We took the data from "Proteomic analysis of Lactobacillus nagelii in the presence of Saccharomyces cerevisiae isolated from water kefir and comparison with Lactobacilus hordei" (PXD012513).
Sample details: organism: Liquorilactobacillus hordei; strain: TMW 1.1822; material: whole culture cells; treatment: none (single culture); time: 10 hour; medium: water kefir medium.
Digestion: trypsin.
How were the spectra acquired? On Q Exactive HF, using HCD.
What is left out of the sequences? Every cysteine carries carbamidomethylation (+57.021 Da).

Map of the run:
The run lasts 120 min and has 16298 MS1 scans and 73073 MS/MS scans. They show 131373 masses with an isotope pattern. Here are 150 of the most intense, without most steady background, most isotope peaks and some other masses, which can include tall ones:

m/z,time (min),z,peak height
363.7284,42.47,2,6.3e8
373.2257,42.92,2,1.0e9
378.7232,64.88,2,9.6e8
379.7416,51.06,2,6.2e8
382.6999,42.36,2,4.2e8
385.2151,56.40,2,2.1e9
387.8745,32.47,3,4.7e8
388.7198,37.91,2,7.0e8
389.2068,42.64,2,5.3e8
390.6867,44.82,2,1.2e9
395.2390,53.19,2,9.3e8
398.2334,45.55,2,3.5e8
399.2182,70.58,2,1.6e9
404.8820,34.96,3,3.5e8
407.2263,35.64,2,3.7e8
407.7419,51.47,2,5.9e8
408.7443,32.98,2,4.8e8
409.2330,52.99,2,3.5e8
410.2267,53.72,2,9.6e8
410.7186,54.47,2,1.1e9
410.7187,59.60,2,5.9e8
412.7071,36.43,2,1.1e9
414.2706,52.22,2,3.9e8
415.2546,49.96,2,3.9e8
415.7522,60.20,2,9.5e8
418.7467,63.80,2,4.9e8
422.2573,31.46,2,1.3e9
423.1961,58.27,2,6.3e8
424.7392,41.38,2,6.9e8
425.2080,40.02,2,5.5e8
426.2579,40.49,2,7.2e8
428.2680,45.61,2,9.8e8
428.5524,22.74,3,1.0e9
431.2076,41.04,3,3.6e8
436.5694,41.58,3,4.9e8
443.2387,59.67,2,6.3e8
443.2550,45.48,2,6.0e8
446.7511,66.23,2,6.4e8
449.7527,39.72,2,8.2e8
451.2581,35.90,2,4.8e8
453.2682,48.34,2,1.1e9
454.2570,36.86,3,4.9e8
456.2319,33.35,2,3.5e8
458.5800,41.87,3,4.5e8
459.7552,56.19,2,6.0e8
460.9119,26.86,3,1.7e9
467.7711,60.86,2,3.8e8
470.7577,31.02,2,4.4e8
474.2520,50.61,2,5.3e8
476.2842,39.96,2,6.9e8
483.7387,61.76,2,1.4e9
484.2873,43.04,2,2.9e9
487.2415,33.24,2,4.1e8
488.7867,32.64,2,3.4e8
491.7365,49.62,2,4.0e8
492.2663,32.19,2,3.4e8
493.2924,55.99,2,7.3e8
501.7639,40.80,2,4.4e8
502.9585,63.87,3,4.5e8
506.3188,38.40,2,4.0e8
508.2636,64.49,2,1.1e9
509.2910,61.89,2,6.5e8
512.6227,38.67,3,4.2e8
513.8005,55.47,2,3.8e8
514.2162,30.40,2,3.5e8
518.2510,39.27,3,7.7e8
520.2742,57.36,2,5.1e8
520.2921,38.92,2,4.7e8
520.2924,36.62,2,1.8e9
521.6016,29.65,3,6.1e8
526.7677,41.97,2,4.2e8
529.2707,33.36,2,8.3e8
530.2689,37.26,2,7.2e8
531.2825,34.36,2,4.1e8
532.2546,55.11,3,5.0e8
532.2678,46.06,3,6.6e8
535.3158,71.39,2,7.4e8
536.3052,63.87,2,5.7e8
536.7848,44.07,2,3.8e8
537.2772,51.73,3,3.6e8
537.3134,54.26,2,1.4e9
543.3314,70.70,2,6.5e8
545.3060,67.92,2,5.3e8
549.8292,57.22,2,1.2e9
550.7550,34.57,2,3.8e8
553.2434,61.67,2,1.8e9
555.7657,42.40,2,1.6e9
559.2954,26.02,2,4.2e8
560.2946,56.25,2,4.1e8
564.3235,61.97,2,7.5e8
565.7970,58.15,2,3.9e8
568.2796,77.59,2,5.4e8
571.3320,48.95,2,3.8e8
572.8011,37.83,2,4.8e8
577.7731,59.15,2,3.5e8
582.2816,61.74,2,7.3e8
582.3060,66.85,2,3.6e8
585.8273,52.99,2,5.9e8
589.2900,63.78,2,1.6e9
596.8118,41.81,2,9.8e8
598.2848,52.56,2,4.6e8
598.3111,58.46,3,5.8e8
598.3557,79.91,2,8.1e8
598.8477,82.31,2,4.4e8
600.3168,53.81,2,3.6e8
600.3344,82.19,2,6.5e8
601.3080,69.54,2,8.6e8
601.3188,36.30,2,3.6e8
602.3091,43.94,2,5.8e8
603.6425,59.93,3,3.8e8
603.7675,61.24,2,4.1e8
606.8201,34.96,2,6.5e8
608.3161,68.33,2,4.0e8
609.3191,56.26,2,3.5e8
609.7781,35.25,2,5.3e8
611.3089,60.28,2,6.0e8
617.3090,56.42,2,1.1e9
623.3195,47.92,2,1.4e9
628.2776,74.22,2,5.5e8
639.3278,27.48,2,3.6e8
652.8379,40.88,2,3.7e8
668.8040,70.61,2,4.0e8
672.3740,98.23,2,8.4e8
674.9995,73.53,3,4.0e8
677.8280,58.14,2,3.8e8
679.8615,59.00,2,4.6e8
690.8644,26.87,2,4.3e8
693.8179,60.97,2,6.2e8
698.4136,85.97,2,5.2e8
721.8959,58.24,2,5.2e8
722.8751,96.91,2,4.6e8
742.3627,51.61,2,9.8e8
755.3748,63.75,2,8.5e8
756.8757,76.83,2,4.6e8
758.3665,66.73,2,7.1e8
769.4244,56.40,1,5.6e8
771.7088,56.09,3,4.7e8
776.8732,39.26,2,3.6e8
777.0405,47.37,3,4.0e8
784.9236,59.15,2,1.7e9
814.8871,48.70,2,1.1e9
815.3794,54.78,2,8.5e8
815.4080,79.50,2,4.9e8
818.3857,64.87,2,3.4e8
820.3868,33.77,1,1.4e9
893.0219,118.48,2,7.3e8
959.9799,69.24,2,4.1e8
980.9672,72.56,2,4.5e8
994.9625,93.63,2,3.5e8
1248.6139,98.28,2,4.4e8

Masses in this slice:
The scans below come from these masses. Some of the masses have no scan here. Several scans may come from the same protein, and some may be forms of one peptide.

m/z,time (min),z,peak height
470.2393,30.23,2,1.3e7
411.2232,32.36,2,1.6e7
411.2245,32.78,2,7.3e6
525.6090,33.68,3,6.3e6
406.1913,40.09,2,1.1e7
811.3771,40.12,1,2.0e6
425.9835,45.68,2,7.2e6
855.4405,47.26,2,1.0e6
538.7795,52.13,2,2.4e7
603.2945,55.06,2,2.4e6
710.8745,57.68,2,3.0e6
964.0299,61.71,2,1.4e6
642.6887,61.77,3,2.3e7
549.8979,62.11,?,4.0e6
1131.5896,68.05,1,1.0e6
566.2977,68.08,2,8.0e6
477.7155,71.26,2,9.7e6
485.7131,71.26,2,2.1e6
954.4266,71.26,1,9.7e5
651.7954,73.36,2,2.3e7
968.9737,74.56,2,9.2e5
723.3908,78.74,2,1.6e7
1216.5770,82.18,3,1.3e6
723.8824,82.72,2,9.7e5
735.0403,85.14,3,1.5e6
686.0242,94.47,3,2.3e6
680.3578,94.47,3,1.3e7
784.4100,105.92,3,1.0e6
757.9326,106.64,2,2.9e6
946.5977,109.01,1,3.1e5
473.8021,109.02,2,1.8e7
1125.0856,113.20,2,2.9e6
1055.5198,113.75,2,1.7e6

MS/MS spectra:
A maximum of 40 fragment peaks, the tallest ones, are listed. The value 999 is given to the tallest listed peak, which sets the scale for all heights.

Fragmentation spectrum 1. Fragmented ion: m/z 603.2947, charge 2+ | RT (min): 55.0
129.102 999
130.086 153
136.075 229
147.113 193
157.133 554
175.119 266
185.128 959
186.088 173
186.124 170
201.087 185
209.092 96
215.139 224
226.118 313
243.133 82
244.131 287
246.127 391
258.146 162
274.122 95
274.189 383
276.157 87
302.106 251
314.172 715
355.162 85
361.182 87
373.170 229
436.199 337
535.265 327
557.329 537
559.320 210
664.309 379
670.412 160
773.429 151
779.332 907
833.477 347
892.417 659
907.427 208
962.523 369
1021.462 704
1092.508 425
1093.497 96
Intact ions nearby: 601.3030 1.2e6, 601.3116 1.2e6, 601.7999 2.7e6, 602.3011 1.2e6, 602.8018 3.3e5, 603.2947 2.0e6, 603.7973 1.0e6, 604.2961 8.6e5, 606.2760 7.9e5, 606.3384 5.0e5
Possible peptides:
- IAELDEVCTR [99%]
From: Uncharacterized protein (BSQ49_03445, A0A3S6QNX4, Liquorilactobacillus hordei)
What each peak is:
- 157.133: a_2
- 175.119: y_1
- 185.128: b_2
- 201.087: int AE
- 215.139: int EL-CO
- 243.133: int EL
- 314.172: b_3
- 436.199: y_3
- 535.265: y_4
- 664.309: y_5
- 779.332: y_6
- 892.417: y_7
- 1021.462: y_8
- 1092.508: y_9

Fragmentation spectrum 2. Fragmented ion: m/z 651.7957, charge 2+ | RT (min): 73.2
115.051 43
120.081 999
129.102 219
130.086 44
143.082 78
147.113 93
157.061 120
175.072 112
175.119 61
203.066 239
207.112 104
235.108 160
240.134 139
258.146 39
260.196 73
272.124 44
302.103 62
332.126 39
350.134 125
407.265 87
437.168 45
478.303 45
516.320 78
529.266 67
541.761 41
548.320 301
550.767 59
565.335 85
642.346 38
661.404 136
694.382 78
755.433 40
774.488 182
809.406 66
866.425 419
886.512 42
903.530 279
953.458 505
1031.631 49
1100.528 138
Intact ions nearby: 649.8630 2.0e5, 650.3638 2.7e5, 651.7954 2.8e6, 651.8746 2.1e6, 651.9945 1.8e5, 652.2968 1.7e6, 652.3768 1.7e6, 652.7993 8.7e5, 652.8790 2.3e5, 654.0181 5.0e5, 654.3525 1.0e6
Possible peptides:
- SDFSGDESAFLK [99%]
From: Pyruvate oxidase (BSQ49_08970, A0A3S6QQI6, Liquorilactobacillus hordei)
What each peak is:
- 120.081: F immonium
- 129.102: y_1-H2O
- 130.086: y_1-NH3
- 147.113: y_1
- 175.072: a_2
- 203.066: b_2
- 207.112: int FS-CO
- 235.108: int FS
- 260.196: y_2
- 332.126: b_3-H2O
- 350.134: b_3
- 407.265: y_3
- 437.168: b_4
- 478.303: y_4
- 541.761: y_10-H2O^2+
- 550.767: y_10^2+
- 565.335: y_5
- 694.382: y_6
- 809.406: y_7
- 866.425: y_8
- 953.458: y_9
- 1100.528: y_10
Likely interfering peptide: AAEKELLPYLR/2 at m/z 651.87, with b_2 143.082, y_1 175.119, b_3 272.124, b_5 529.266, y_4 548.320, b_6 642.346, y_5 661.404, b_7 755.433, y_6 774.488, y_7 903.530, y_8 1031.631

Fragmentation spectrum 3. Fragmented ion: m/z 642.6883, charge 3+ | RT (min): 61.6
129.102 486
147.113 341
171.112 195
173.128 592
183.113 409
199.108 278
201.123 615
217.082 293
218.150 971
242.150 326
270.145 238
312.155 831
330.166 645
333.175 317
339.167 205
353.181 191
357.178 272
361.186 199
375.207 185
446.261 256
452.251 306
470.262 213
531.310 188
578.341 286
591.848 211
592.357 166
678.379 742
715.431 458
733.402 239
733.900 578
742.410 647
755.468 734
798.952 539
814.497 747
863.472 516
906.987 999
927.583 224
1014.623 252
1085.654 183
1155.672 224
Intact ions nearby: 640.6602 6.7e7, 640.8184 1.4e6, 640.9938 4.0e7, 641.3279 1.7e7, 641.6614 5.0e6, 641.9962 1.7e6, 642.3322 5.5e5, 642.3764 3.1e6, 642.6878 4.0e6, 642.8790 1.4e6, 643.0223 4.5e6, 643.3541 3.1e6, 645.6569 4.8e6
Possible peptides:
- ISELQAEGNTKPIVIDAK [99%]
From: Pyruvate oxidase (BSQ49_08970, A0A3S6QQI6, Liquorilactobacillus hordei)
What each peak is:
- 129.102: y_1-H2O
- 147.113: y_1
- 173.128: a_2
- 183.113: b_2-H2O
- 201.123: b_2
- 217.082: int SE
- 218.150: y_2
- 242.150: int LQ
- 312.155: b_3-H2O
- 330.166: b_3
- 333.175: y_3
- 446.261: y_4
- 578.341: y_11^2+
- 678.379: y_13^2+
- 733.402: y_14-H2O^2+
- 733.900: y_14-NH3^2+
- 742.410: y_14^2+
- 755.468: y_7
- 798.952: y_15^2+
- 863.472: y_16^2+
- 906.987: y_17^2+
- 1155.672: y_11
Likely interfering peptide: TPASIVAIRPMK/2 at m/z 642.38, with b_2 199.108, b_3 270.145, b_4 357.178, y_3 375.207, b_5 470.262, y_4 531.310, y_6 715.431, y_7 814.497, y_8 927.583, y_10 1085.654

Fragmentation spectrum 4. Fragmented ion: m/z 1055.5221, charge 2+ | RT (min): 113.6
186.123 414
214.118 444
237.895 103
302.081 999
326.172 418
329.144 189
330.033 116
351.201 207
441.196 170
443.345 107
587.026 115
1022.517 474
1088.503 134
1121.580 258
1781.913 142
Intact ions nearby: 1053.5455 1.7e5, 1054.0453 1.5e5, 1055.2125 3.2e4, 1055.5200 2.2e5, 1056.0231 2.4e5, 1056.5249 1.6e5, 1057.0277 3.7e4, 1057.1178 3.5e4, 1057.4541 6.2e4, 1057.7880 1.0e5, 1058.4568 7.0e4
Possible peptides:
- NVDPIDTSFVTVDENIFGK [90%]
From: Pyruvate oxidase (BSQ49_08970, A0A3S6QQI6, Liquorilactobacillus hordei)
What each peak is:
- 186.123: a_2
- 214.118: b_2
- 326.172: int DPI
- 329.144: b_3
- 351.201: y_3
- 441.196: int DPID
- 1022.517: y_9
- 1121.580: y_10
- 1781.913: y_16

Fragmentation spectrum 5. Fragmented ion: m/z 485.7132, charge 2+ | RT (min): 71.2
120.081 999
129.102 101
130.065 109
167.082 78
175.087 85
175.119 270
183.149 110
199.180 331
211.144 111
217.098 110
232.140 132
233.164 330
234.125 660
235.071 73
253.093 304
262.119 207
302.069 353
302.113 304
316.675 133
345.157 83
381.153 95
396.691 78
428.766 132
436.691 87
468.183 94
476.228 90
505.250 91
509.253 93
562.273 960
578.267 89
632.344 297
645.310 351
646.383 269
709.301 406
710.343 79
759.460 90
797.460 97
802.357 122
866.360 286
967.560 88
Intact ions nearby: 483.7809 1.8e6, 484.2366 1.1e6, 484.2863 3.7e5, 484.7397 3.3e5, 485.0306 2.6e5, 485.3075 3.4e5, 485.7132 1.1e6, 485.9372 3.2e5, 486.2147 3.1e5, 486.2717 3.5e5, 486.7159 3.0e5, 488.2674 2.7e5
Possible peptides:
- NFM[Oxidation]GSWGR [99%]
From: Pyruvate oxidase (BSQ49_08970, A0A3S6QQI6, Liquorilactobacillus hordei)
What each peak is:
- 120.081: F immonium
- 175.119: y_1
- 232.140: y_2
- 234.125: a_2
- 262.119: b_2
- 345.157: b_3-CH4SO
- 505.250: y_4
- 562.273: y_5
- 645.310: y_6-CH4SO
- 709.301: y_6

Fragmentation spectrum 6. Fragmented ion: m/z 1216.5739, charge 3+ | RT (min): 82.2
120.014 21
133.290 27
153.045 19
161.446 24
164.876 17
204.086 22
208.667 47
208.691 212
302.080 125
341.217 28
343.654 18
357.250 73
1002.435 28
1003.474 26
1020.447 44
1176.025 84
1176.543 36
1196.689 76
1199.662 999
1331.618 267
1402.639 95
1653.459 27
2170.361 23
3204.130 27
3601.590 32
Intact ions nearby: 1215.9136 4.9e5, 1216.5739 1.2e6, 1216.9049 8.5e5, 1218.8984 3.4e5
Possible peptides: not identified

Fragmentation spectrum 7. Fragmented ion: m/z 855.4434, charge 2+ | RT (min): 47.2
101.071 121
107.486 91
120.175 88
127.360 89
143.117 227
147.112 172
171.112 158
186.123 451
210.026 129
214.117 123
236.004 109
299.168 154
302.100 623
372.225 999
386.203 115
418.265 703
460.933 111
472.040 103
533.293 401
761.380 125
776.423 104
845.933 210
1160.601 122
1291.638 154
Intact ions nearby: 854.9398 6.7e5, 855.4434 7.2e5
Possible peptides: no confident match

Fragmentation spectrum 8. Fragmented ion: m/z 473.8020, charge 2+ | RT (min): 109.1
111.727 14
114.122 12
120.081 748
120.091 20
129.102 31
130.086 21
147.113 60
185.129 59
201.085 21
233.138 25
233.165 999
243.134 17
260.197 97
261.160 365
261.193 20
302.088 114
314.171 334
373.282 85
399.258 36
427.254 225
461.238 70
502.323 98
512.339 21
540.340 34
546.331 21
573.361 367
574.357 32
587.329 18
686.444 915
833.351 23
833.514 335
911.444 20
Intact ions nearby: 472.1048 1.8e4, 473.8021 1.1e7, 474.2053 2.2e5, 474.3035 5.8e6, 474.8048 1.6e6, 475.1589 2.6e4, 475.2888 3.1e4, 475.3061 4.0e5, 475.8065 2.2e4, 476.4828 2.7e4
Possible peptides:
- LFLAELLK [99%]
From: Pyruvate oxidase (BSQ49_08970, A0A3S6QQI6, Liquorilactobacillus hordei)
What each peak is:
- 120.081: F immonium
- 129.102: y_1-H2O
- 130.086: y_1-NH3
- 147.113: y_1
- 185.129: int LA
- 201.085: int AE
- 233.165: a_2
- 243.134: int EL
- 260.197: y_2
- 261.160: b_2
- 314.171: int LAE
- 373.282: y_3
- 427.254: int LAEL
- 461.238: int FLAE
- 502.323: y_4
- 573.361: y_5
- 686.444: y_6
- 833.514: y_7

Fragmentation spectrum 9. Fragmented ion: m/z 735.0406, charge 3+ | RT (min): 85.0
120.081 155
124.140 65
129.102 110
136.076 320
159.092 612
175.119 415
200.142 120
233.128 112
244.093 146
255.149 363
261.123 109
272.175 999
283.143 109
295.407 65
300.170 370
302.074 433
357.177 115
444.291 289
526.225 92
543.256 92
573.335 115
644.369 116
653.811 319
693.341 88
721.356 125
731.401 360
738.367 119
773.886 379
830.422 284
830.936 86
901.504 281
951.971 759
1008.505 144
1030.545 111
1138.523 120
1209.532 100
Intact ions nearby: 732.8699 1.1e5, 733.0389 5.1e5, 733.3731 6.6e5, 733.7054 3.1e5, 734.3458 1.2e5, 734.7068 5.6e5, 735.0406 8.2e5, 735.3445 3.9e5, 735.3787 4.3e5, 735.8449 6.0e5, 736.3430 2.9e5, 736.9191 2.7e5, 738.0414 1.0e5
Possible peptides:
- WLNELASDDKEGLSAEGVIR at M+1 [99%]
From: Pyruvate oxidase (BSQ49_08970, A0A3S6QQI6, Liquorilactobacillus hordei)
What each peak is:
- 159.092: W immonium
- 175.119: y_1
- 244.093: int NE
- 272.175: a_2
- 300.170: b_2
- 357.177: int LNE
- 444.291: y_4
- 526.225: b_4-NH3
- 543.256: b_4
- 573.335: y_5
- 644.369: y_6
- 731.401: y_7
- 738.367: y_14^2+
- 773.886: y_15^2+
- 830.422: y_16^2+
- 901.504: y_9
- 951.971: y_18^2+
- 1008.505: y_19^2+
- 1030.545: y_10

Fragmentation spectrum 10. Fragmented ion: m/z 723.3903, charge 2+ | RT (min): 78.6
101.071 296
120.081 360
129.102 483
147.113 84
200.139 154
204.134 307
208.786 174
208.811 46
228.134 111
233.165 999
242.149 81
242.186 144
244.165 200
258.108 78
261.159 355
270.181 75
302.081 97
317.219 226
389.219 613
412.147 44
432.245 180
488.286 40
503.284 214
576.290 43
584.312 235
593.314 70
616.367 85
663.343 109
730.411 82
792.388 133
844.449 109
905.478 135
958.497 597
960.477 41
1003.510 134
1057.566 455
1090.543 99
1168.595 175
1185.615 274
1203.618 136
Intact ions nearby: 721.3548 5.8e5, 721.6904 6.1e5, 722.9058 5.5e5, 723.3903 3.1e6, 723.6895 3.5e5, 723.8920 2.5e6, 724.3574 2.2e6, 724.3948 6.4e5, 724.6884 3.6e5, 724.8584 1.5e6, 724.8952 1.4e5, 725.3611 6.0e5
Possible peptides:
- FIQVNNNLADLGK [99%]
From: Pyruvate oxidase (BSQ49_08970, A0A3S6QQI6, Liquorilactobacillus hordei)
What each peak is:
- 101.071: Q immonium
- 120.081: F immonium
- 129.102: y_1-H2O
- 147.113: y_1
- 200.139: int QV-CO
- 204.134: y_2
- 228.134: int QV
- 233.165: a_2
- 242.149: int IQ
- 261.159: b_2
- 317.219: y_3
- 389.219: b_3
- 432.245: y_4
- 488.286: b_4
- 503.284: y_5
- 593.314: y_11^2+
- 616.367: y_6
- 730.411: y_7
- 844.449: y_8
- 958.497: y_9
- 1057.566: y_10
- 1168.595: y_11-NH3
- 1185.615: y_11

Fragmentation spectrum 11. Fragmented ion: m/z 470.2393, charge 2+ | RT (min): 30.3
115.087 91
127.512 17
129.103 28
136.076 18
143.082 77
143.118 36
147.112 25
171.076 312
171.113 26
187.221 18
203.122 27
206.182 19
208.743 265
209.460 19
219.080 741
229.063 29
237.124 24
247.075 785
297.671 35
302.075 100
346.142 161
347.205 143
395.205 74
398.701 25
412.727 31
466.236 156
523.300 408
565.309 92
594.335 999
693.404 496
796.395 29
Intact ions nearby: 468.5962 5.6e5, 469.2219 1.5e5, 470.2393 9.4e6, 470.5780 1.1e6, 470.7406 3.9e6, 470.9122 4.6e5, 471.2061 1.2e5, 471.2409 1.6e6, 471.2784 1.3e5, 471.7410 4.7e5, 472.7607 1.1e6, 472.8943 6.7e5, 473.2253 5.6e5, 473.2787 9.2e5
Possible peptides:
- DMVAGYRK [99%]
From: Pyruvate oxidase (BSQ49_08970, A0A3S6QQI6, Liquorilactobacillus hordei)
What each peak is:
- 129.103: y_1-H2O
- 136.076: Y immonium
- 143.118: int VA-CO
- 147.112: y_1
- 171.113: int VA
- 219.080: a_2
- 229.063: b_2-H2O
- 247.075: b_2
- 297.671: y_5^2+
- 346.142: b_3
- 347.205: y_6^2+
- 412.727: y_7^2+
- 523.300: y_4
- 594.335: y_5
- 693.404: y_6

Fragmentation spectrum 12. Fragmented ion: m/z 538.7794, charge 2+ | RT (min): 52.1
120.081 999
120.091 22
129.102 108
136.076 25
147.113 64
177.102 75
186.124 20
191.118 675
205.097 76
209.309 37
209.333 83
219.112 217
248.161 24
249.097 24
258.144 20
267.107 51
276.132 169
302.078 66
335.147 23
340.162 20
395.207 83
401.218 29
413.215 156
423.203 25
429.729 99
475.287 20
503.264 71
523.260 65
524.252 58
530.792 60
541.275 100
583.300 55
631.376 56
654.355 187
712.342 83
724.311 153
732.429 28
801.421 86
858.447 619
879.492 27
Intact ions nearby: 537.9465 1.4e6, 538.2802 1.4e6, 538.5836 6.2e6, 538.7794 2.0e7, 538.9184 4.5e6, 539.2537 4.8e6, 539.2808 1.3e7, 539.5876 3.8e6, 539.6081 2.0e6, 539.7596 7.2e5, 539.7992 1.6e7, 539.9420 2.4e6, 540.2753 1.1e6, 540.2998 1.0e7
Possible peptides:
- AFGFIQHEK [99%]
From: Pyruvate oxidase (BSQ49_08970, A0A3S6QQI6, Liquorilactobacillus hordei)
What each peak is:
- 120.081: F immonium
- 129.102: y_1-H2O
- 147.113: y_1
- 177.102: int FG-CO
- 191.118: a_2
- 205.097: int FG
- 219.112: b_2
- 249.097: int HE-H2O
- 258.144: y_2-H2O
- 267.107: int HE
- 276.132: b_3
- 395.207: y_3-H2O
- 401.218: y_6^2+
- 413.215: y_3
- 423.203: b_4
- 429.729: y_7^2+
- 503.264: y_8^2+
- 523.260: y_4-H2O
- 524.252: y_4-NH3
- 541.275: y_4
- 654.355: y_5
- 801.421: y_6
- 858.447: y_7

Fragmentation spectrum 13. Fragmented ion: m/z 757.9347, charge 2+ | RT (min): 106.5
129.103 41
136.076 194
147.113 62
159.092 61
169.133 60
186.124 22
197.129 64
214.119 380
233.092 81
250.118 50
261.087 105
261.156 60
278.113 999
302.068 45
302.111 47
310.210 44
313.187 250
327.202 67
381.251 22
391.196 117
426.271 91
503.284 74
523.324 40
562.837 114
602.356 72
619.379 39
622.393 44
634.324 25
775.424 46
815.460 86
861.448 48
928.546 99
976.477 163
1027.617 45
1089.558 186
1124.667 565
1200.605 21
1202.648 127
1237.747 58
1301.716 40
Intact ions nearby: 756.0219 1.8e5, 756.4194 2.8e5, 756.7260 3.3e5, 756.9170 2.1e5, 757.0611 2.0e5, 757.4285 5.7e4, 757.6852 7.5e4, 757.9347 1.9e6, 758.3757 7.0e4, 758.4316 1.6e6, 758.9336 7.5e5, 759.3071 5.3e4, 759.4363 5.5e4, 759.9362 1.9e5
Possible peptides:
- YNLPVINVVLENK [99%]
From: Pyruvate oxidase (BSQ49_08970, A0A3S6QQI6, Liquorilactobacillus hordei)
What each peak is:
- 129.103: y_1-H2O
- 136.076: Y immonium
- 147.113: y_1
- 169.133: int PV-CO
- 197.129: int PV
- 250.118: a_2
- 261.087: b_2-NH3
- 261.156: y_2
- 278.113: b_2
- 310.210: int LPV
- 327.202: int VIN
- 391.196: b_3
- 503.284: y_4
- 523.324: int PVINV
- 562.837: y_10^2+
- 602.356: y_5
- 619.379: y_11^2+
- 622.393: int PVINVV
- 815.460: y_7
- 928.546: y_8
- 1027.617: y_9
- 1124.667: y_10
- 1237.747: y_11
Likely interfering peptide: VNVLIDNLDCLVK/2 at m/z 757.92, with b_2 214.119, b_3 313.187, b_4 426.271, y_5 634.324, y_7 861.448, y_8 976.477, y_9 1089.558, y_10 1202.648, y_11 1301.716

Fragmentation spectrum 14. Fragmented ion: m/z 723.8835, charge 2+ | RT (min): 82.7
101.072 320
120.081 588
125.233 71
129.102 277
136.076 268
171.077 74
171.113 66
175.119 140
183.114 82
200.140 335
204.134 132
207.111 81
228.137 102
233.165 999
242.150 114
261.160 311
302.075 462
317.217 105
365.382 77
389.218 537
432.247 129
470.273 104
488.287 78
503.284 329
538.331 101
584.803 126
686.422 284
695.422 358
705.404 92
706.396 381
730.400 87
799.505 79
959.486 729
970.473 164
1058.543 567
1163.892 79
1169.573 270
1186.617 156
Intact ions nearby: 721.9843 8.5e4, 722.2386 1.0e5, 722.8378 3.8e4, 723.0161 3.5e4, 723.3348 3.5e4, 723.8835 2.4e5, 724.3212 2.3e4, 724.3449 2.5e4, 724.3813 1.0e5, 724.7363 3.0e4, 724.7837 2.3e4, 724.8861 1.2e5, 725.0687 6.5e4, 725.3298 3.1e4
Compared with scan 10, this peptide measures about 0.99 Da heavier. The peaks in common include scan 10's b_2, b_3, b_4, y_2, y_3, y_4, y_5 and y_7. Moved by the same mass: scan 10's y_9 to 959.486, y_10 to 1058.543, y_11 to 1186.617.
Possible peptides:
- FIQVNN[Deamidated]NLADLGK [55%]
- FIQVN[Deamidated]NNLADLGK [25%]
- FIQVNNN[Deamidated]LADLGK [15%]
From: Pyruvate oxidase (BSQ49_08970, A0A3S6QQI6, Liquorilactobacillus hordei)
What each peak is under the best match:
- 101.072: Q immonium
- 120.081: F immonium
- 129.102: y_1-H2O
- 171.113: int LG
- 204.134: y_2
- 233.165: a_2
- 242.150: int IQ
- 261.160: b_2
- 317.217: y_3
- 389.218: b_3
- 432.247: y_4
- 470.273: b_4-H2O
- 488.287: b_4
- 503.284: y_5
- 584.803: y_11-H2O^2+
- 730.400: y_7
- 959.486: y_9
- 1058.543: y_10
- 1169.573: y_11-NH3
- 1186.617: y_11

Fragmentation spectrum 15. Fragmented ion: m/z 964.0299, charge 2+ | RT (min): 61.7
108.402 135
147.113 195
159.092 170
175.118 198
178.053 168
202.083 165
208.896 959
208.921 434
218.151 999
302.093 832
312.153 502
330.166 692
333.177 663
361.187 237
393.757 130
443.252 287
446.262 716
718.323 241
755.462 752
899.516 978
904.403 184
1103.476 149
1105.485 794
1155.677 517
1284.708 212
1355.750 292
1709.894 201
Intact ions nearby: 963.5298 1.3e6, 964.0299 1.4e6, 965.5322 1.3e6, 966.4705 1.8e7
Possible peptides:
- ISELQAEGNTKPIVIDAK at M+1 [95%]
- ISELQ[Deamidated]AEGNTKPIVIDAK [5%]
From: Pyruvate oxidase (BSQ49_08970, A0A3S6QQI6, Liquorilactobacillus hordei)
What each peak is under the best match:
- 147.113: y_1
- 218.151: y_2
- 312.153: b_3-H2O
- 330.166: b_3
- 333.177: y_3
- 443.252: b_4
- 446.262: y_4
- 755.462: y_7
- 1155.677: y_11
- 1284.708: y_12
- 1355.750: y_13

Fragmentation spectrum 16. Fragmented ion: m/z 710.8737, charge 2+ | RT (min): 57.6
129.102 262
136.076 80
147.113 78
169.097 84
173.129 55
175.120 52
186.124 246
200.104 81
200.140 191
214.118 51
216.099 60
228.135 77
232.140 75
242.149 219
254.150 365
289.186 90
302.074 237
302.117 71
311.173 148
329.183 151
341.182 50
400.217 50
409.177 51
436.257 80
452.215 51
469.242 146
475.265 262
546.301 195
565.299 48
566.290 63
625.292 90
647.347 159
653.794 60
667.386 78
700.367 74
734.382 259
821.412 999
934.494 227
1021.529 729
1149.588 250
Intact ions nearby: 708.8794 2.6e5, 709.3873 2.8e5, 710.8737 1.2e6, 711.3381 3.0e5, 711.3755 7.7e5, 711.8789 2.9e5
Possible peptides:
- ASIQSISSTAGSVGR [99%]
From: MFS transporter (BSQ49_05305, A0A3S6QNT7, Liquorilactobacillus hordei)
What each peak is:
- 175.120: y_1
- 216.099: int QS
- 232.140: y_2
- 242.149: int IQ
- 254.150: b_3-H2O
- 311.173: int SIQ-H2O
- 329.183: int SIQ
- 400.217: b_4
- 469.242: b_5-H2O
- 475.265: y_5
- 546.301: y_6
- 566.290: y_12-H2O^2+
- 647.347: y_7
- 734.382: y_8
- 821.412: y_9
- 934.494: y_10
- 1021.529: y_11
- 1149.588: y_12

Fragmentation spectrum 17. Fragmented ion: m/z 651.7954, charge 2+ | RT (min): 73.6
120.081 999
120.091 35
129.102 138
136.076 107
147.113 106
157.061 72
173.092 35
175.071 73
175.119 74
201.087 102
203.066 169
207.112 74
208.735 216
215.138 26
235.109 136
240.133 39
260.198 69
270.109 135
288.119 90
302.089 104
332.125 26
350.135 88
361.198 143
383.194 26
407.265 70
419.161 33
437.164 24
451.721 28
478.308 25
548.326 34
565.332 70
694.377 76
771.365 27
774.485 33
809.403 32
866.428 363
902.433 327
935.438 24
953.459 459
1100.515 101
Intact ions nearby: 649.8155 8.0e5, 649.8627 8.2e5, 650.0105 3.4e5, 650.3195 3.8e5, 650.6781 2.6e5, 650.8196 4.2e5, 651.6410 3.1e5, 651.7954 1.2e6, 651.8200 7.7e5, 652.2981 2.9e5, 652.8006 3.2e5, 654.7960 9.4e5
Same precursor as scan 2 and at about the same time. The peaks in common include scan 2's y_3, y_4, y_5, y_6, y_7, y_8, y_9 and y_10.
Possible peptides:
- SDFSGDESAFLK [99%]
From: Pyruvate oxidase (BSQ49_08970, A0A3S6QQI6, Liquorilactobacillus hordei)
What each peak is:
- 120.081: F immonium
- 129.102: y_1-H2O
- 147.113: y_1
- 175.071: a_2
- 203.066: b_2
- 207.112: int FS-CO
- 235.109: int FS
- 260.198: y_2
- 270.109: int ESA-H2O
- 288.119: int ESA
- 332.125: b_3-H2O
- 350.135: b_3
- 407.265: y_3
- 419.161: b_4-H2O
- 437.164: b_4
- 478.308: y_4
- 565.332: y_5
- 694.377: y_6
- 809.403: y_7
- 866.428: y_8
- 935.438: y_9-H2O
- 953.459: y_9
- 1100.515: y_10

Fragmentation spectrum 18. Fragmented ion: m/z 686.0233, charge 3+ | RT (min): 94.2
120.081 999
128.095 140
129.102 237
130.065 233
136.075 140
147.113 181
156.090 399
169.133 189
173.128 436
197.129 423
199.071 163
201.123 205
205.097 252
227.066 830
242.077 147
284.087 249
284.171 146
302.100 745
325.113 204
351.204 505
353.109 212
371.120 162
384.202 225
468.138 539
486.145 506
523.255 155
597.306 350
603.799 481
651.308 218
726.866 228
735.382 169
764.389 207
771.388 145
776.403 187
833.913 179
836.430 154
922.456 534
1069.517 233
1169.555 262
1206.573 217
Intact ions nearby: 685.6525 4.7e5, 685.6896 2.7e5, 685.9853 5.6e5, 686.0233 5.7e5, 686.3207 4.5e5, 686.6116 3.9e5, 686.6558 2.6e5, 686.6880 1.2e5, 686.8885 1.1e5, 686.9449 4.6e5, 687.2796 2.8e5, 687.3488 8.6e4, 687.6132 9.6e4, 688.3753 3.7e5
Possible peptides:
- FGLPVLSTAPATGVM[Oxidation]PTDHK at M+1 [85%]
- anything else [15%]
From: Pyruvate oxidase (BSQ49_08970, A0A3S6QQI6, Liquorilactobacillus hordei)
What each peak is:
- 120.081: F immonium
- 129.102: y_1-H2O
- 147.113: y_1
- 205.097: b_2
- 284.171: y_2
- 597.306: y_5
- 771.388: y_15^2+
- 836.430: y_8-CH4SO
- 1169.555: y_11

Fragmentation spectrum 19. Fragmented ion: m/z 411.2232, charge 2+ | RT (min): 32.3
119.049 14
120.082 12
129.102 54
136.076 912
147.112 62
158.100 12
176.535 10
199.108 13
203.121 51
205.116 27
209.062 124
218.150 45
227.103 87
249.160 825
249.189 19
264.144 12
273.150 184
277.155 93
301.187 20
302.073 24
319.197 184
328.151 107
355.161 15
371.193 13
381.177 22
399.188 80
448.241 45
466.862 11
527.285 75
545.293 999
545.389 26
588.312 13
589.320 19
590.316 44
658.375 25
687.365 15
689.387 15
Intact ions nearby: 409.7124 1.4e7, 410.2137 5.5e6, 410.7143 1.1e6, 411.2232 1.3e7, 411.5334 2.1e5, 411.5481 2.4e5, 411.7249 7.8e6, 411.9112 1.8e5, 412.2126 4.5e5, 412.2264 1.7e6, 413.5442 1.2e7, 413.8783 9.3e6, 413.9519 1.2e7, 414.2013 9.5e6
Possible peptides:
- YLPETAK [99%]
From: Pyruvate oxidase (BSQ49_08970, A0A3S6QQI6, Liquorilactobacillus hordei)
What each peak is:
- 129.102: y_1-H2O
- 136.076: Y immonium
- 147.112: y_1
- 199.108: int PE-CO
- 218.150: y_2
- 227.103: int PE
- 249.160: a_2
- 264.144: y_5-H2O^2+
- 273.150: y_5^2+
- 277.155: b_2
- 301.187: y_3-H2O
- 319.197: y_3
- 328.151: int PET
- 399.188: int PETA
- 448.241: y_4
- 527.285: y_5-H2O
- 545.293: y_5
- 658.375: y_6

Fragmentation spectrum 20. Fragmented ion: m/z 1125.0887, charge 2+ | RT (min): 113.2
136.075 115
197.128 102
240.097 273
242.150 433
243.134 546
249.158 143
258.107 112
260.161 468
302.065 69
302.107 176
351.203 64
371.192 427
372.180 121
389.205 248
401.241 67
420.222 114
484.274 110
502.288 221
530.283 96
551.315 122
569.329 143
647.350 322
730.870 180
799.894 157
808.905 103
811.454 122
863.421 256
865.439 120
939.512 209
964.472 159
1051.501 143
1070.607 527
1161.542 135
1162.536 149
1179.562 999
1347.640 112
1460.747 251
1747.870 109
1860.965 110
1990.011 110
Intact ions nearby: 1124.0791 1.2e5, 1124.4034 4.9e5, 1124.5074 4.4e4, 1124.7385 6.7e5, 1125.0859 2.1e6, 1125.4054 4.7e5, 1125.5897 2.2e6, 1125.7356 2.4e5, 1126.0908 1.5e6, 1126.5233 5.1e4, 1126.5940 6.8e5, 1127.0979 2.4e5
Possible peptides:
- KQYNISETSQPALSSILEQI [99%]
From: Pyruvate oxidase (BSQ49_08970, A0A3S6QQI6, Liquorilactobacillus hordei)
What each peak is:
- 136.075: Y immonium
- 240.097: int EQ-H2O
- 242.150: y_2-H2O
- 243.134: y_2-NH3
- 258.107: int EQ
- 260.161: y_2
- 371.192: y_3-H2O
- 372.180: y_3-NH3
- 389.205: y_3
- 401.241: int LSSI
- 420.222: b_3
- 484.274: y_4-H2O
- 502.288: y_4
- 569.329: int PALSSI
- 647.350: b_5
- 730.870: b_13^2+
- 808.905: b_15-H2O^2+
- 863.421: b_7
- 865.439: b_16-H2O^2+
- 964.472: b_8
- 1051.501: b_9
- 1070.607: y_10
- 1161.542: b_10-H2O
- 1162.536: b_10-NH3
- 1179.562: b_10
- 1347.640: b_12
- 1460.747: b_13
- 1747.870: b_16
- 1860.965: b_17
- 1990.011: b_18

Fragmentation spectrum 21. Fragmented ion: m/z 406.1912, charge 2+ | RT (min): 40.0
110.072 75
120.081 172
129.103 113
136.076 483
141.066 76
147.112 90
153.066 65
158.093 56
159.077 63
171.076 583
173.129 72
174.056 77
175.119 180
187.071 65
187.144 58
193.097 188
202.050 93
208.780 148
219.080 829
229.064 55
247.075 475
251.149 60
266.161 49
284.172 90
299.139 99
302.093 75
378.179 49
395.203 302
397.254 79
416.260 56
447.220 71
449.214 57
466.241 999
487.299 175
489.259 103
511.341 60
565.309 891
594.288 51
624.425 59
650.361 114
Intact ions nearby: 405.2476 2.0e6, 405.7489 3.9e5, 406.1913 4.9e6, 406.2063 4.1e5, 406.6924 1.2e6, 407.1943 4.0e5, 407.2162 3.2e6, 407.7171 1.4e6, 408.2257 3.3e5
Compared with scan 11, the neutral mass is about 128.10 Da lighter. Shared peaks include that scan's b_2. Moved by the same mass: that scan's y_4 to 395.203 (y_3 here), y_5 to 466.241 (y_4 here), y_6 to 565.309 (y_5 here).
Possible peptides:
- DMVAGYR [98%]
From: Pyruvate oxidase (BSQ49_08970, A0A3S6QQI6, Liquorilactobacillus hordei)
What each peak is:
- 136.076: Y immonium
- 158.093: y_1-NH3
- 175.119: y_1
- 219.080: a_2
- 229.064: b_2-H2O
- 247.075: b_2
- 378.179: y_3-NH3
- 395.203: y_3
- 449.214: y_4-NH3
- 466.241: y_4
- 565.309: y_5

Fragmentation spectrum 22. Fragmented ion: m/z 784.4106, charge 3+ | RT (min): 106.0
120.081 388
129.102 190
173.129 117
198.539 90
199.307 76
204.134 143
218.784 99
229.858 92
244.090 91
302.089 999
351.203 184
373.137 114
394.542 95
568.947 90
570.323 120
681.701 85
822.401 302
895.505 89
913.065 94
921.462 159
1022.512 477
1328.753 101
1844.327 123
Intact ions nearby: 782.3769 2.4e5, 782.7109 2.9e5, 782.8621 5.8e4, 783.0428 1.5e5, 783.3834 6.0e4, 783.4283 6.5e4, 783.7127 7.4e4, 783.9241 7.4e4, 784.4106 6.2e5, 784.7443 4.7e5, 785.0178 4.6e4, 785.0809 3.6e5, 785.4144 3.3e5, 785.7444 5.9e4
Relative to scan 4, the neutral mass is about 241.18 Da heavier. Recurring here: that scan's y_3 and y_9. Shifted by that mass: that scan's b_3 to 570.323 (b_5 here).
Possible peptides:
- IKNVDPIDTSFVTVDENIFGK [90%]
From: Pyruvate oxidase (BSQ49_08970, A0A3S6QQI6, Liquorilactobacillus hordei)
What each peak is:
- 120.081: F immonium
- 129.102: y_1-H2O
- 204.134: y_2
- 244.090: int EN
- 351.203: y_3
- 570.323: b_5
- 822.401: y_7
- 921.462: y_8
- 1022.512: y_9

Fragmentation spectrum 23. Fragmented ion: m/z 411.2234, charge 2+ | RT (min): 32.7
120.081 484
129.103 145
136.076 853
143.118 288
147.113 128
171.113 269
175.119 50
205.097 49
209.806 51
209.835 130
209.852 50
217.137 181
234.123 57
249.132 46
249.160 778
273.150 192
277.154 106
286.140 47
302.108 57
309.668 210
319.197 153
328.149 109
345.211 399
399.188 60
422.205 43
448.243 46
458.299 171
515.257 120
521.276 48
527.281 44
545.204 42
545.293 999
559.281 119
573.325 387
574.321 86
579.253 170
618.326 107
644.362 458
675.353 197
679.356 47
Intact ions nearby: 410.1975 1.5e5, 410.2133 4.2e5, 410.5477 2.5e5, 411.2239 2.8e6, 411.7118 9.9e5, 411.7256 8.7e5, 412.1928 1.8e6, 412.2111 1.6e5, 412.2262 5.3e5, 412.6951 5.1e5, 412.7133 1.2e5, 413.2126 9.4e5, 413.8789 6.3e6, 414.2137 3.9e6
The same precursor as scan 19 and at about the same time. The peaks in common include that scan's b_2, y_1, y_3, y_4, y_5 and y_5^2+.
Possible peptides:
- YLPETAK [95%]
From: Pyruvate oxidase (BSQ49_08970, A0A3S6QQI6, Liquorilactobacillus hordei)
What each peak is:
- 129.103: y_1-H2O
- 136.076: Y immonium
- 147.113: y_1
- 249.160: a_2
- 273.150: y_5^2+
- 277.154: b_2
- 319.197: y_3
- 328.149: int PET
- 399.188: int PETA
- 448.243: y_4
- 527.281: y_5-H2O
- 545.293: y_5

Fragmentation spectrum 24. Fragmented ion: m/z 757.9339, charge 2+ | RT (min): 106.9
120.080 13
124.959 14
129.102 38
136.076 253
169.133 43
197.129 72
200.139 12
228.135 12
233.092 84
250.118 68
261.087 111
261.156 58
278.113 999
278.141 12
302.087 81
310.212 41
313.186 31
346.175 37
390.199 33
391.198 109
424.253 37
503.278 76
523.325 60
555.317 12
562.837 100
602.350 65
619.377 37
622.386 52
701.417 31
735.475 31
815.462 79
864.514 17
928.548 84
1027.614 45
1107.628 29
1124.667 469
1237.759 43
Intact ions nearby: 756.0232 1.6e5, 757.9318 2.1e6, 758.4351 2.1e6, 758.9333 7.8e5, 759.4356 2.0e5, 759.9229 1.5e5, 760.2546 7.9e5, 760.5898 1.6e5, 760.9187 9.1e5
The same precursor as scan 13 and at about the same time. Recurring here: that scan's y_5, y_7, y_8, y_9, y_10, y_10^2+, y_11 and y_11^2+.
Possible peptides:
- YNLPVINVVLENK [99%]
From: Pyruvate oxidase (BSQ49_08970, A0A3S6QQI6, Liquorilactobacillus hordei)
What each peak is:
- 129.102: y_1-H2O
- 136.076: Y immonium
- 169.133: int PV-CO
- 197.129: int PV
- 200.139: int NL-CO
- 228.135: int NL
- 250.118: a_2
- 261.087: b_2-NH3
- 261.156: y_2
- 278.113: b_2
- 310.212: int LPV
- 313.186: int NVV
- 390.199: y_3
- 391.198: b_3
- 424.253: int NLPV
- 503.278: y_4
- 523.325: int PVINV
- 562.837: y_10^2+
- 602.350: y_5
- 619.377: y_11^2+
- 701.417: y_6
- 815.462: y_7
- 928.548: y_8
- 1027.614: y_9
- 1124.667: y_10
- 1237.759: y_11

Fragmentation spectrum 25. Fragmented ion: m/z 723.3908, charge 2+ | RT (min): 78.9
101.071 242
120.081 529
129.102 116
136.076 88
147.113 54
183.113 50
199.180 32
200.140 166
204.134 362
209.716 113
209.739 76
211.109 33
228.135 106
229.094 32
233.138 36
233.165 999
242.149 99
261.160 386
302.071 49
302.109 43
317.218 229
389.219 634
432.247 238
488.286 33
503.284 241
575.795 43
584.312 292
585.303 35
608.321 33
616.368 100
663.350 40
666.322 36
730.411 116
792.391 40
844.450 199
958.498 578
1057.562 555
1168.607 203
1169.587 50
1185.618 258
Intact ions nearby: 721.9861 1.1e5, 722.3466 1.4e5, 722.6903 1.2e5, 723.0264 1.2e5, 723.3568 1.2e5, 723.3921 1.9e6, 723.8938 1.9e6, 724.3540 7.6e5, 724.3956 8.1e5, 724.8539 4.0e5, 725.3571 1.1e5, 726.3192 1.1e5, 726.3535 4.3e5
The same precursor as scan 10 and at about the same time. The peaks in common include scan 10's y_4, y_5, y_6, y_7, y_8, y_9, y_10 and y_11.
Possible peptides:
- FIQVNNNLADLGK [99%]
From: Pyruvate oxidase (BSQ49_08970, A0A3S6QQI6, Liquorilactobacillus hordei)
What each peak is:
- 101.071: Q immonium
- 120.081: F immonium
- 129.102: y_1-H2O
- 147.113: y_1
- 200.140: int QV-CO
- 204.134: y_2
- 228.135: int QV
- 229.094: int NN
- 233.165: a_2
- 242.149: int IQ
- 261.160: b_2
- 317.218: y_3
- 389.219: b_3
- 432.247: y_4
- 488.286: b_4
- 503.284: y_5
- 584.312: b_5-H2O
- 585.303: b_5-NH3
- 616.368: y_6
- 730.411: y_7
- 844.450: y_8
- 958.498: y_9
- 1057.562: y_10
- 1168.607: y_11-NH3
- 1185.618: y_11

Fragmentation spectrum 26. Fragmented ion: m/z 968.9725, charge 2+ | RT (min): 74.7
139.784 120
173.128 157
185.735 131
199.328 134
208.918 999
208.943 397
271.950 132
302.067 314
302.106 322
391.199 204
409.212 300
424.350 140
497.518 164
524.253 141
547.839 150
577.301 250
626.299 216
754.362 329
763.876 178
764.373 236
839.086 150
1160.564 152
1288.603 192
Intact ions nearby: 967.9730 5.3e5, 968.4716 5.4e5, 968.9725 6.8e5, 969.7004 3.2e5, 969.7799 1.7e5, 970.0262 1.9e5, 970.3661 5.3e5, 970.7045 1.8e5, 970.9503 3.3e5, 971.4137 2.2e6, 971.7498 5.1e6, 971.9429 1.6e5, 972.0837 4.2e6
Possible peptides: none found

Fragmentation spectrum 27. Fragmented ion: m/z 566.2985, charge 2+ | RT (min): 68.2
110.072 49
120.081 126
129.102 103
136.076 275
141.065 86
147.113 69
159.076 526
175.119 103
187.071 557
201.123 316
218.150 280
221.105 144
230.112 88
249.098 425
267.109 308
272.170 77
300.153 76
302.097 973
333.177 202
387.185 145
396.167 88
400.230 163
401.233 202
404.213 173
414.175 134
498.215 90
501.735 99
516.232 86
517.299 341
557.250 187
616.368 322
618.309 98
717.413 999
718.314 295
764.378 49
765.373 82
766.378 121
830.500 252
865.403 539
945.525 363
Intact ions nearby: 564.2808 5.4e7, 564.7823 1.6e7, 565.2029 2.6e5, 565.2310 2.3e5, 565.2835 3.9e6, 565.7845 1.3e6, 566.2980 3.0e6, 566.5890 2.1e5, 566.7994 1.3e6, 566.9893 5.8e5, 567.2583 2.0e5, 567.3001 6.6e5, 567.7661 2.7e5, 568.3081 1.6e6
Possible peptides:
- DADITVLADAK [99%]
From: Pyruvate oxidase (BSQ49_08970, A0A3S6QQI6, Liquorilactobacillus hordei)
What each peak is:
- 129.102: y_1-H2O
- 147.113: y_1
- 159.076: a_2
- 187.071: b_2
- 201.123: y_2-NH3
- 218.150: y_2
- 300.153: int ADI
- 302.097: b_3
- 333.177: y_3
- 387.185: y_4-NH3
- 404.213: y_4
- 498.215: b_5-H2O
- 516.232: b_5
- 517.299: y_5
- 616.368: y_6
- 717.413: y_7
- 830.500: y_8
- 945.525: y_9

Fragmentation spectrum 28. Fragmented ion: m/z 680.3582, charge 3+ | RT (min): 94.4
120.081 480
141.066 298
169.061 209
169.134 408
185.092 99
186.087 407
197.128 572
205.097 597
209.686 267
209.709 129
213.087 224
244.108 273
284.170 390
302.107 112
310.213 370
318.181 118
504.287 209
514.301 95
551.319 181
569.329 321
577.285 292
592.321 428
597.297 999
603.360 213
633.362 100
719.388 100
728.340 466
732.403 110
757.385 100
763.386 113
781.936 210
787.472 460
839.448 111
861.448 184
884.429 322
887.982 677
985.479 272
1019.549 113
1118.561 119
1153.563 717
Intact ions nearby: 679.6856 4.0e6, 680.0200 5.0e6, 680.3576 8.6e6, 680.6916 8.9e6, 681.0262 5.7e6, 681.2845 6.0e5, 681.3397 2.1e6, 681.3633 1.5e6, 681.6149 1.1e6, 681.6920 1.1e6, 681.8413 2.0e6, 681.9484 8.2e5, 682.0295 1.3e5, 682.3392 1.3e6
Possible peptides:
- FGLPVLSTAPATGVMPTDHK [90%]
From: Pyruvate oxidase (BSQ49_08970, A0A3S6QQI6, Liquorilactobacillus hordei)
What each peak is:
- 120.081: F immonium
- 169.134: int PV-CO
- 197.128: int PV
- 205.097: b_2
- 284.170: y_2
- 310.213: int LPV
- 318.181: b_3
- 514.301: b_5
- 569.329: int PVLSTA
- 577.285: y_11^2+
- 597.297: y_5
- 728.340: y_6
- 763.386: y_15^2+
- 861.448: y_17^2+
- 884.429: y_8
- 985.479: y_9
- 1153.563: y_11

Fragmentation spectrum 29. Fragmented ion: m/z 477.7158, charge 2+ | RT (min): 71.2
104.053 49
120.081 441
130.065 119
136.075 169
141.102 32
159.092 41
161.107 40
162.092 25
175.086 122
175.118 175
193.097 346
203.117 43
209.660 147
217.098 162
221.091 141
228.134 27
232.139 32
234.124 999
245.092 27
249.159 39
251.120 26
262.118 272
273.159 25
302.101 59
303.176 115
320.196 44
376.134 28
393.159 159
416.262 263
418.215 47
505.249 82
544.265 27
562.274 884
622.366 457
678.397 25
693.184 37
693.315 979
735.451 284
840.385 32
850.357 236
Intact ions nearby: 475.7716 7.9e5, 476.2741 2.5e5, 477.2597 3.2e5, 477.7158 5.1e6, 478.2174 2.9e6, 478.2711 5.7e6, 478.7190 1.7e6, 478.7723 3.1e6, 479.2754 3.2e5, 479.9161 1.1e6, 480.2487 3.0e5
Relative to scan 5, the neutral mass is about 15.99 Da lighter. Recurring here: that scan's b_2, y_1, y_2, y_4 and y_5. Moved by the same mass: that scan's y_6 to 693.315.
Possible peptides:
- NFMGSWGR [99%]
From: Pyruvate oxidase (BSQ49_08970, A0A3S6QQI6, Liquorilactobacillus hordei)
What each peak is:
- 104.053: M immonium
- 120.081: F immonium
- 159.092: W immonium
- 175.118: y_1
- 232.139: y_2
- 234.124: a_2
- 245.092: b_2-NH3
- 262.118: b_2
- 376.134: b_3-NH3
- 393.159: b_3
- 418.215: y_3
- 505.249: y_4
- 544.265: y_5-H2O
- 562.274: y_5
- 693.315: y_6
- 840.385: y_7

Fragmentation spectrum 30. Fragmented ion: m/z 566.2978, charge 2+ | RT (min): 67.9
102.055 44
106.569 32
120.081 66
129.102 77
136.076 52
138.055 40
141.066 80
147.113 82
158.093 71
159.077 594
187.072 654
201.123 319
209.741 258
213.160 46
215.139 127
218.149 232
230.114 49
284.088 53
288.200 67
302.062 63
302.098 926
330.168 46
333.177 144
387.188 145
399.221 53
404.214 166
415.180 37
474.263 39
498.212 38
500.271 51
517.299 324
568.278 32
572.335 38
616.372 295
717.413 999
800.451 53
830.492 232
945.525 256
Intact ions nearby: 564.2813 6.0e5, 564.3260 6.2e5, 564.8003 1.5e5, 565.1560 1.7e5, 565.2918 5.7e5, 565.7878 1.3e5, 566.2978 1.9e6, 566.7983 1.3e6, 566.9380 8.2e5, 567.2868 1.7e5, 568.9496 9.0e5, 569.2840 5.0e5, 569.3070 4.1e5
The same precursor as scan 27 and at about the same time. Recurring here: that scan's y_2, y_3, y_4, y_5, y_6, y_7, y_8 and y_9.
Possible peptides:
- DADITVLADAK [99%]
From: Pyruvate oxidase (BSQ49_08970, A0A3S6QQI6, Liquorilactobacillus hordei)
What each peak is:
- 129.102: y_1-H2O
- 147.113: y_1
- 159.077: a_2
- 187.072: b_2
- 201.123: y_2-NH3
- 213.160: int VL
- 215.139: int IT
- 218.149: y_2
- 284.088: b_3-H2O
- 302.098: b_3
- 330.168: int DIT
- 333.177: y_3
- 387.188: y_4-NH3
- 399.221: int VLAD
- 404.214: y_4
- 415.180: b_4
- 500.271: y_5-NH3
- 517.299: y_5
- 616.372: y_6
- 717.413: y_7
- 830.492: y_8
- 945.525: y_9

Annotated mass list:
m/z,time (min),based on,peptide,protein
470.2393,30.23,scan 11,DMVAGYRK,Pyruvate oxidase (A0A3S6QQI6)
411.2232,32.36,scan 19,YLPETAK,Pyruvate oxidase (A0A3S6QQI6)
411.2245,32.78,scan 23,YLPETAK,Pyruvate oxidase (A0A3S6QQI6)
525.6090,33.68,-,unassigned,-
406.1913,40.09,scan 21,DMVAGYR,Pyruvate oxidase (A0A3S6QQI6)
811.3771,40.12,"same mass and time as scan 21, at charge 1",DMVAGYR,Pyruvate oxidase (A0A3S6QQI6)
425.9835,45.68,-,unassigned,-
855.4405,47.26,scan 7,unassigned,-
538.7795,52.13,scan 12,AFGFIQHEK,Pyruvate oxidase (A0A3S6QQI6)
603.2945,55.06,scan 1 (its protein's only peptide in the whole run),IAELDEVCTR,Uncharacterized protein (A0A3S6QNX4) (rests on one peptide)
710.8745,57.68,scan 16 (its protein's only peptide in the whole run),ASIQSISSTAGSVGR,MFS transporter (A0A3S6QNT7) (rests on one peptide)
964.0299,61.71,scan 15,ISELQAEGNTKPIVIDAK at M+1,Pyruvate oxidase (A0A3S6QQI6)
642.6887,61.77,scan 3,ISELQAEGNTKPIVIDAK,Pyruvate oxidase (A0A3S6QQI6)
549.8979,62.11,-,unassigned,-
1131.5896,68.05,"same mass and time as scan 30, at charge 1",DADITVLADAK,Pyruvate oxidase (A0A3S6QQI6)
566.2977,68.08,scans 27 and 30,DADITVLADAK,Pyruvate oxidase (A0A3S6QQI6)
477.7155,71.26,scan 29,NFMGSWGR,Pyruvate oxidase (A0A3S6QQI6)
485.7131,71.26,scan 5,NFM[Oxidation]GSWGR,Pyruvate oxidase (A0A3S6QQI6)
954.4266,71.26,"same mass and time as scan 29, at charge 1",NFMGSWGR,Pyruvate oxidase (A0A3S6QQI6)
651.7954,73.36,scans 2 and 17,SDFSGDESAFLK,Pyruvate oxidase (A0A3S6QQI6)
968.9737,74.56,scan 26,unassigned,-
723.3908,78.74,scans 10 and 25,FIQVNNNLADLGK,Pyruvate oxidase (A0A3S6QQI6)
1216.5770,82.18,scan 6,unassigned,-
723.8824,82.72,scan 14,FIQVNN[Deamidated]NLADLGK (site uncertain),Pyruvate oxidase (A0A3S6QQI6)
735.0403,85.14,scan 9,WLNELASDDKEGLSAEGVIR at M+1,Pyruvate oxidase (A0A3S6QQI6)
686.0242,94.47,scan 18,FGLPVLSTAPATGVM[Oxidation]PTDHK at M+1,Pyruvate oxidase (A0A3S6QQI6)
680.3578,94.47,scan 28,FGLPVLSTAPATGVMPTDHK,Pyruvate oxidase (A0A3S6QQI6)
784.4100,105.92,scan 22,IKNVDPIDTSFVTVDENIFGK,Pyruvate oxidase (A0A3S6QQI6)
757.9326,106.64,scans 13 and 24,YNLPVINVVLENK,Pyruvate oxidase (A0A3S6QQI6)
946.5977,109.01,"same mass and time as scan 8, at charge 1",LFLAELLK,Pyruvate oxidase (A0A3S6QQI6)
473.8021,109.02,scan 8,LFLAELLK,Pyruvate oxidase (A0A3S6QQI6)
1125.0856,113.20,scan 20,KQYNISETSQPALSSILEQI,Pyruvate oxidase (A0A3S6QQI6)
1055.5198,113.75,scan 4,NVDPIDTSFVTVDENIFGK,Pyruvate oxidase (A0A3S6QQI6)

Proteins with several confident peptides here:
- Scans 2, 3, 4, 5, 8, 9, 10, 11, 12, 13, 14, 15, 17, 18, 19, 20, 21, 22, 23, 24, 25, 27, 28, 29 and 30: 16 peptides of Pyruvate oxidase (BSQ49_08970, A0A3S6QQI6, Liquorilactobacillus hordei). These scans cover residues 229-256, 284-303, 306-336, 348-367, 452-473 and 517-582 of its 582 residues.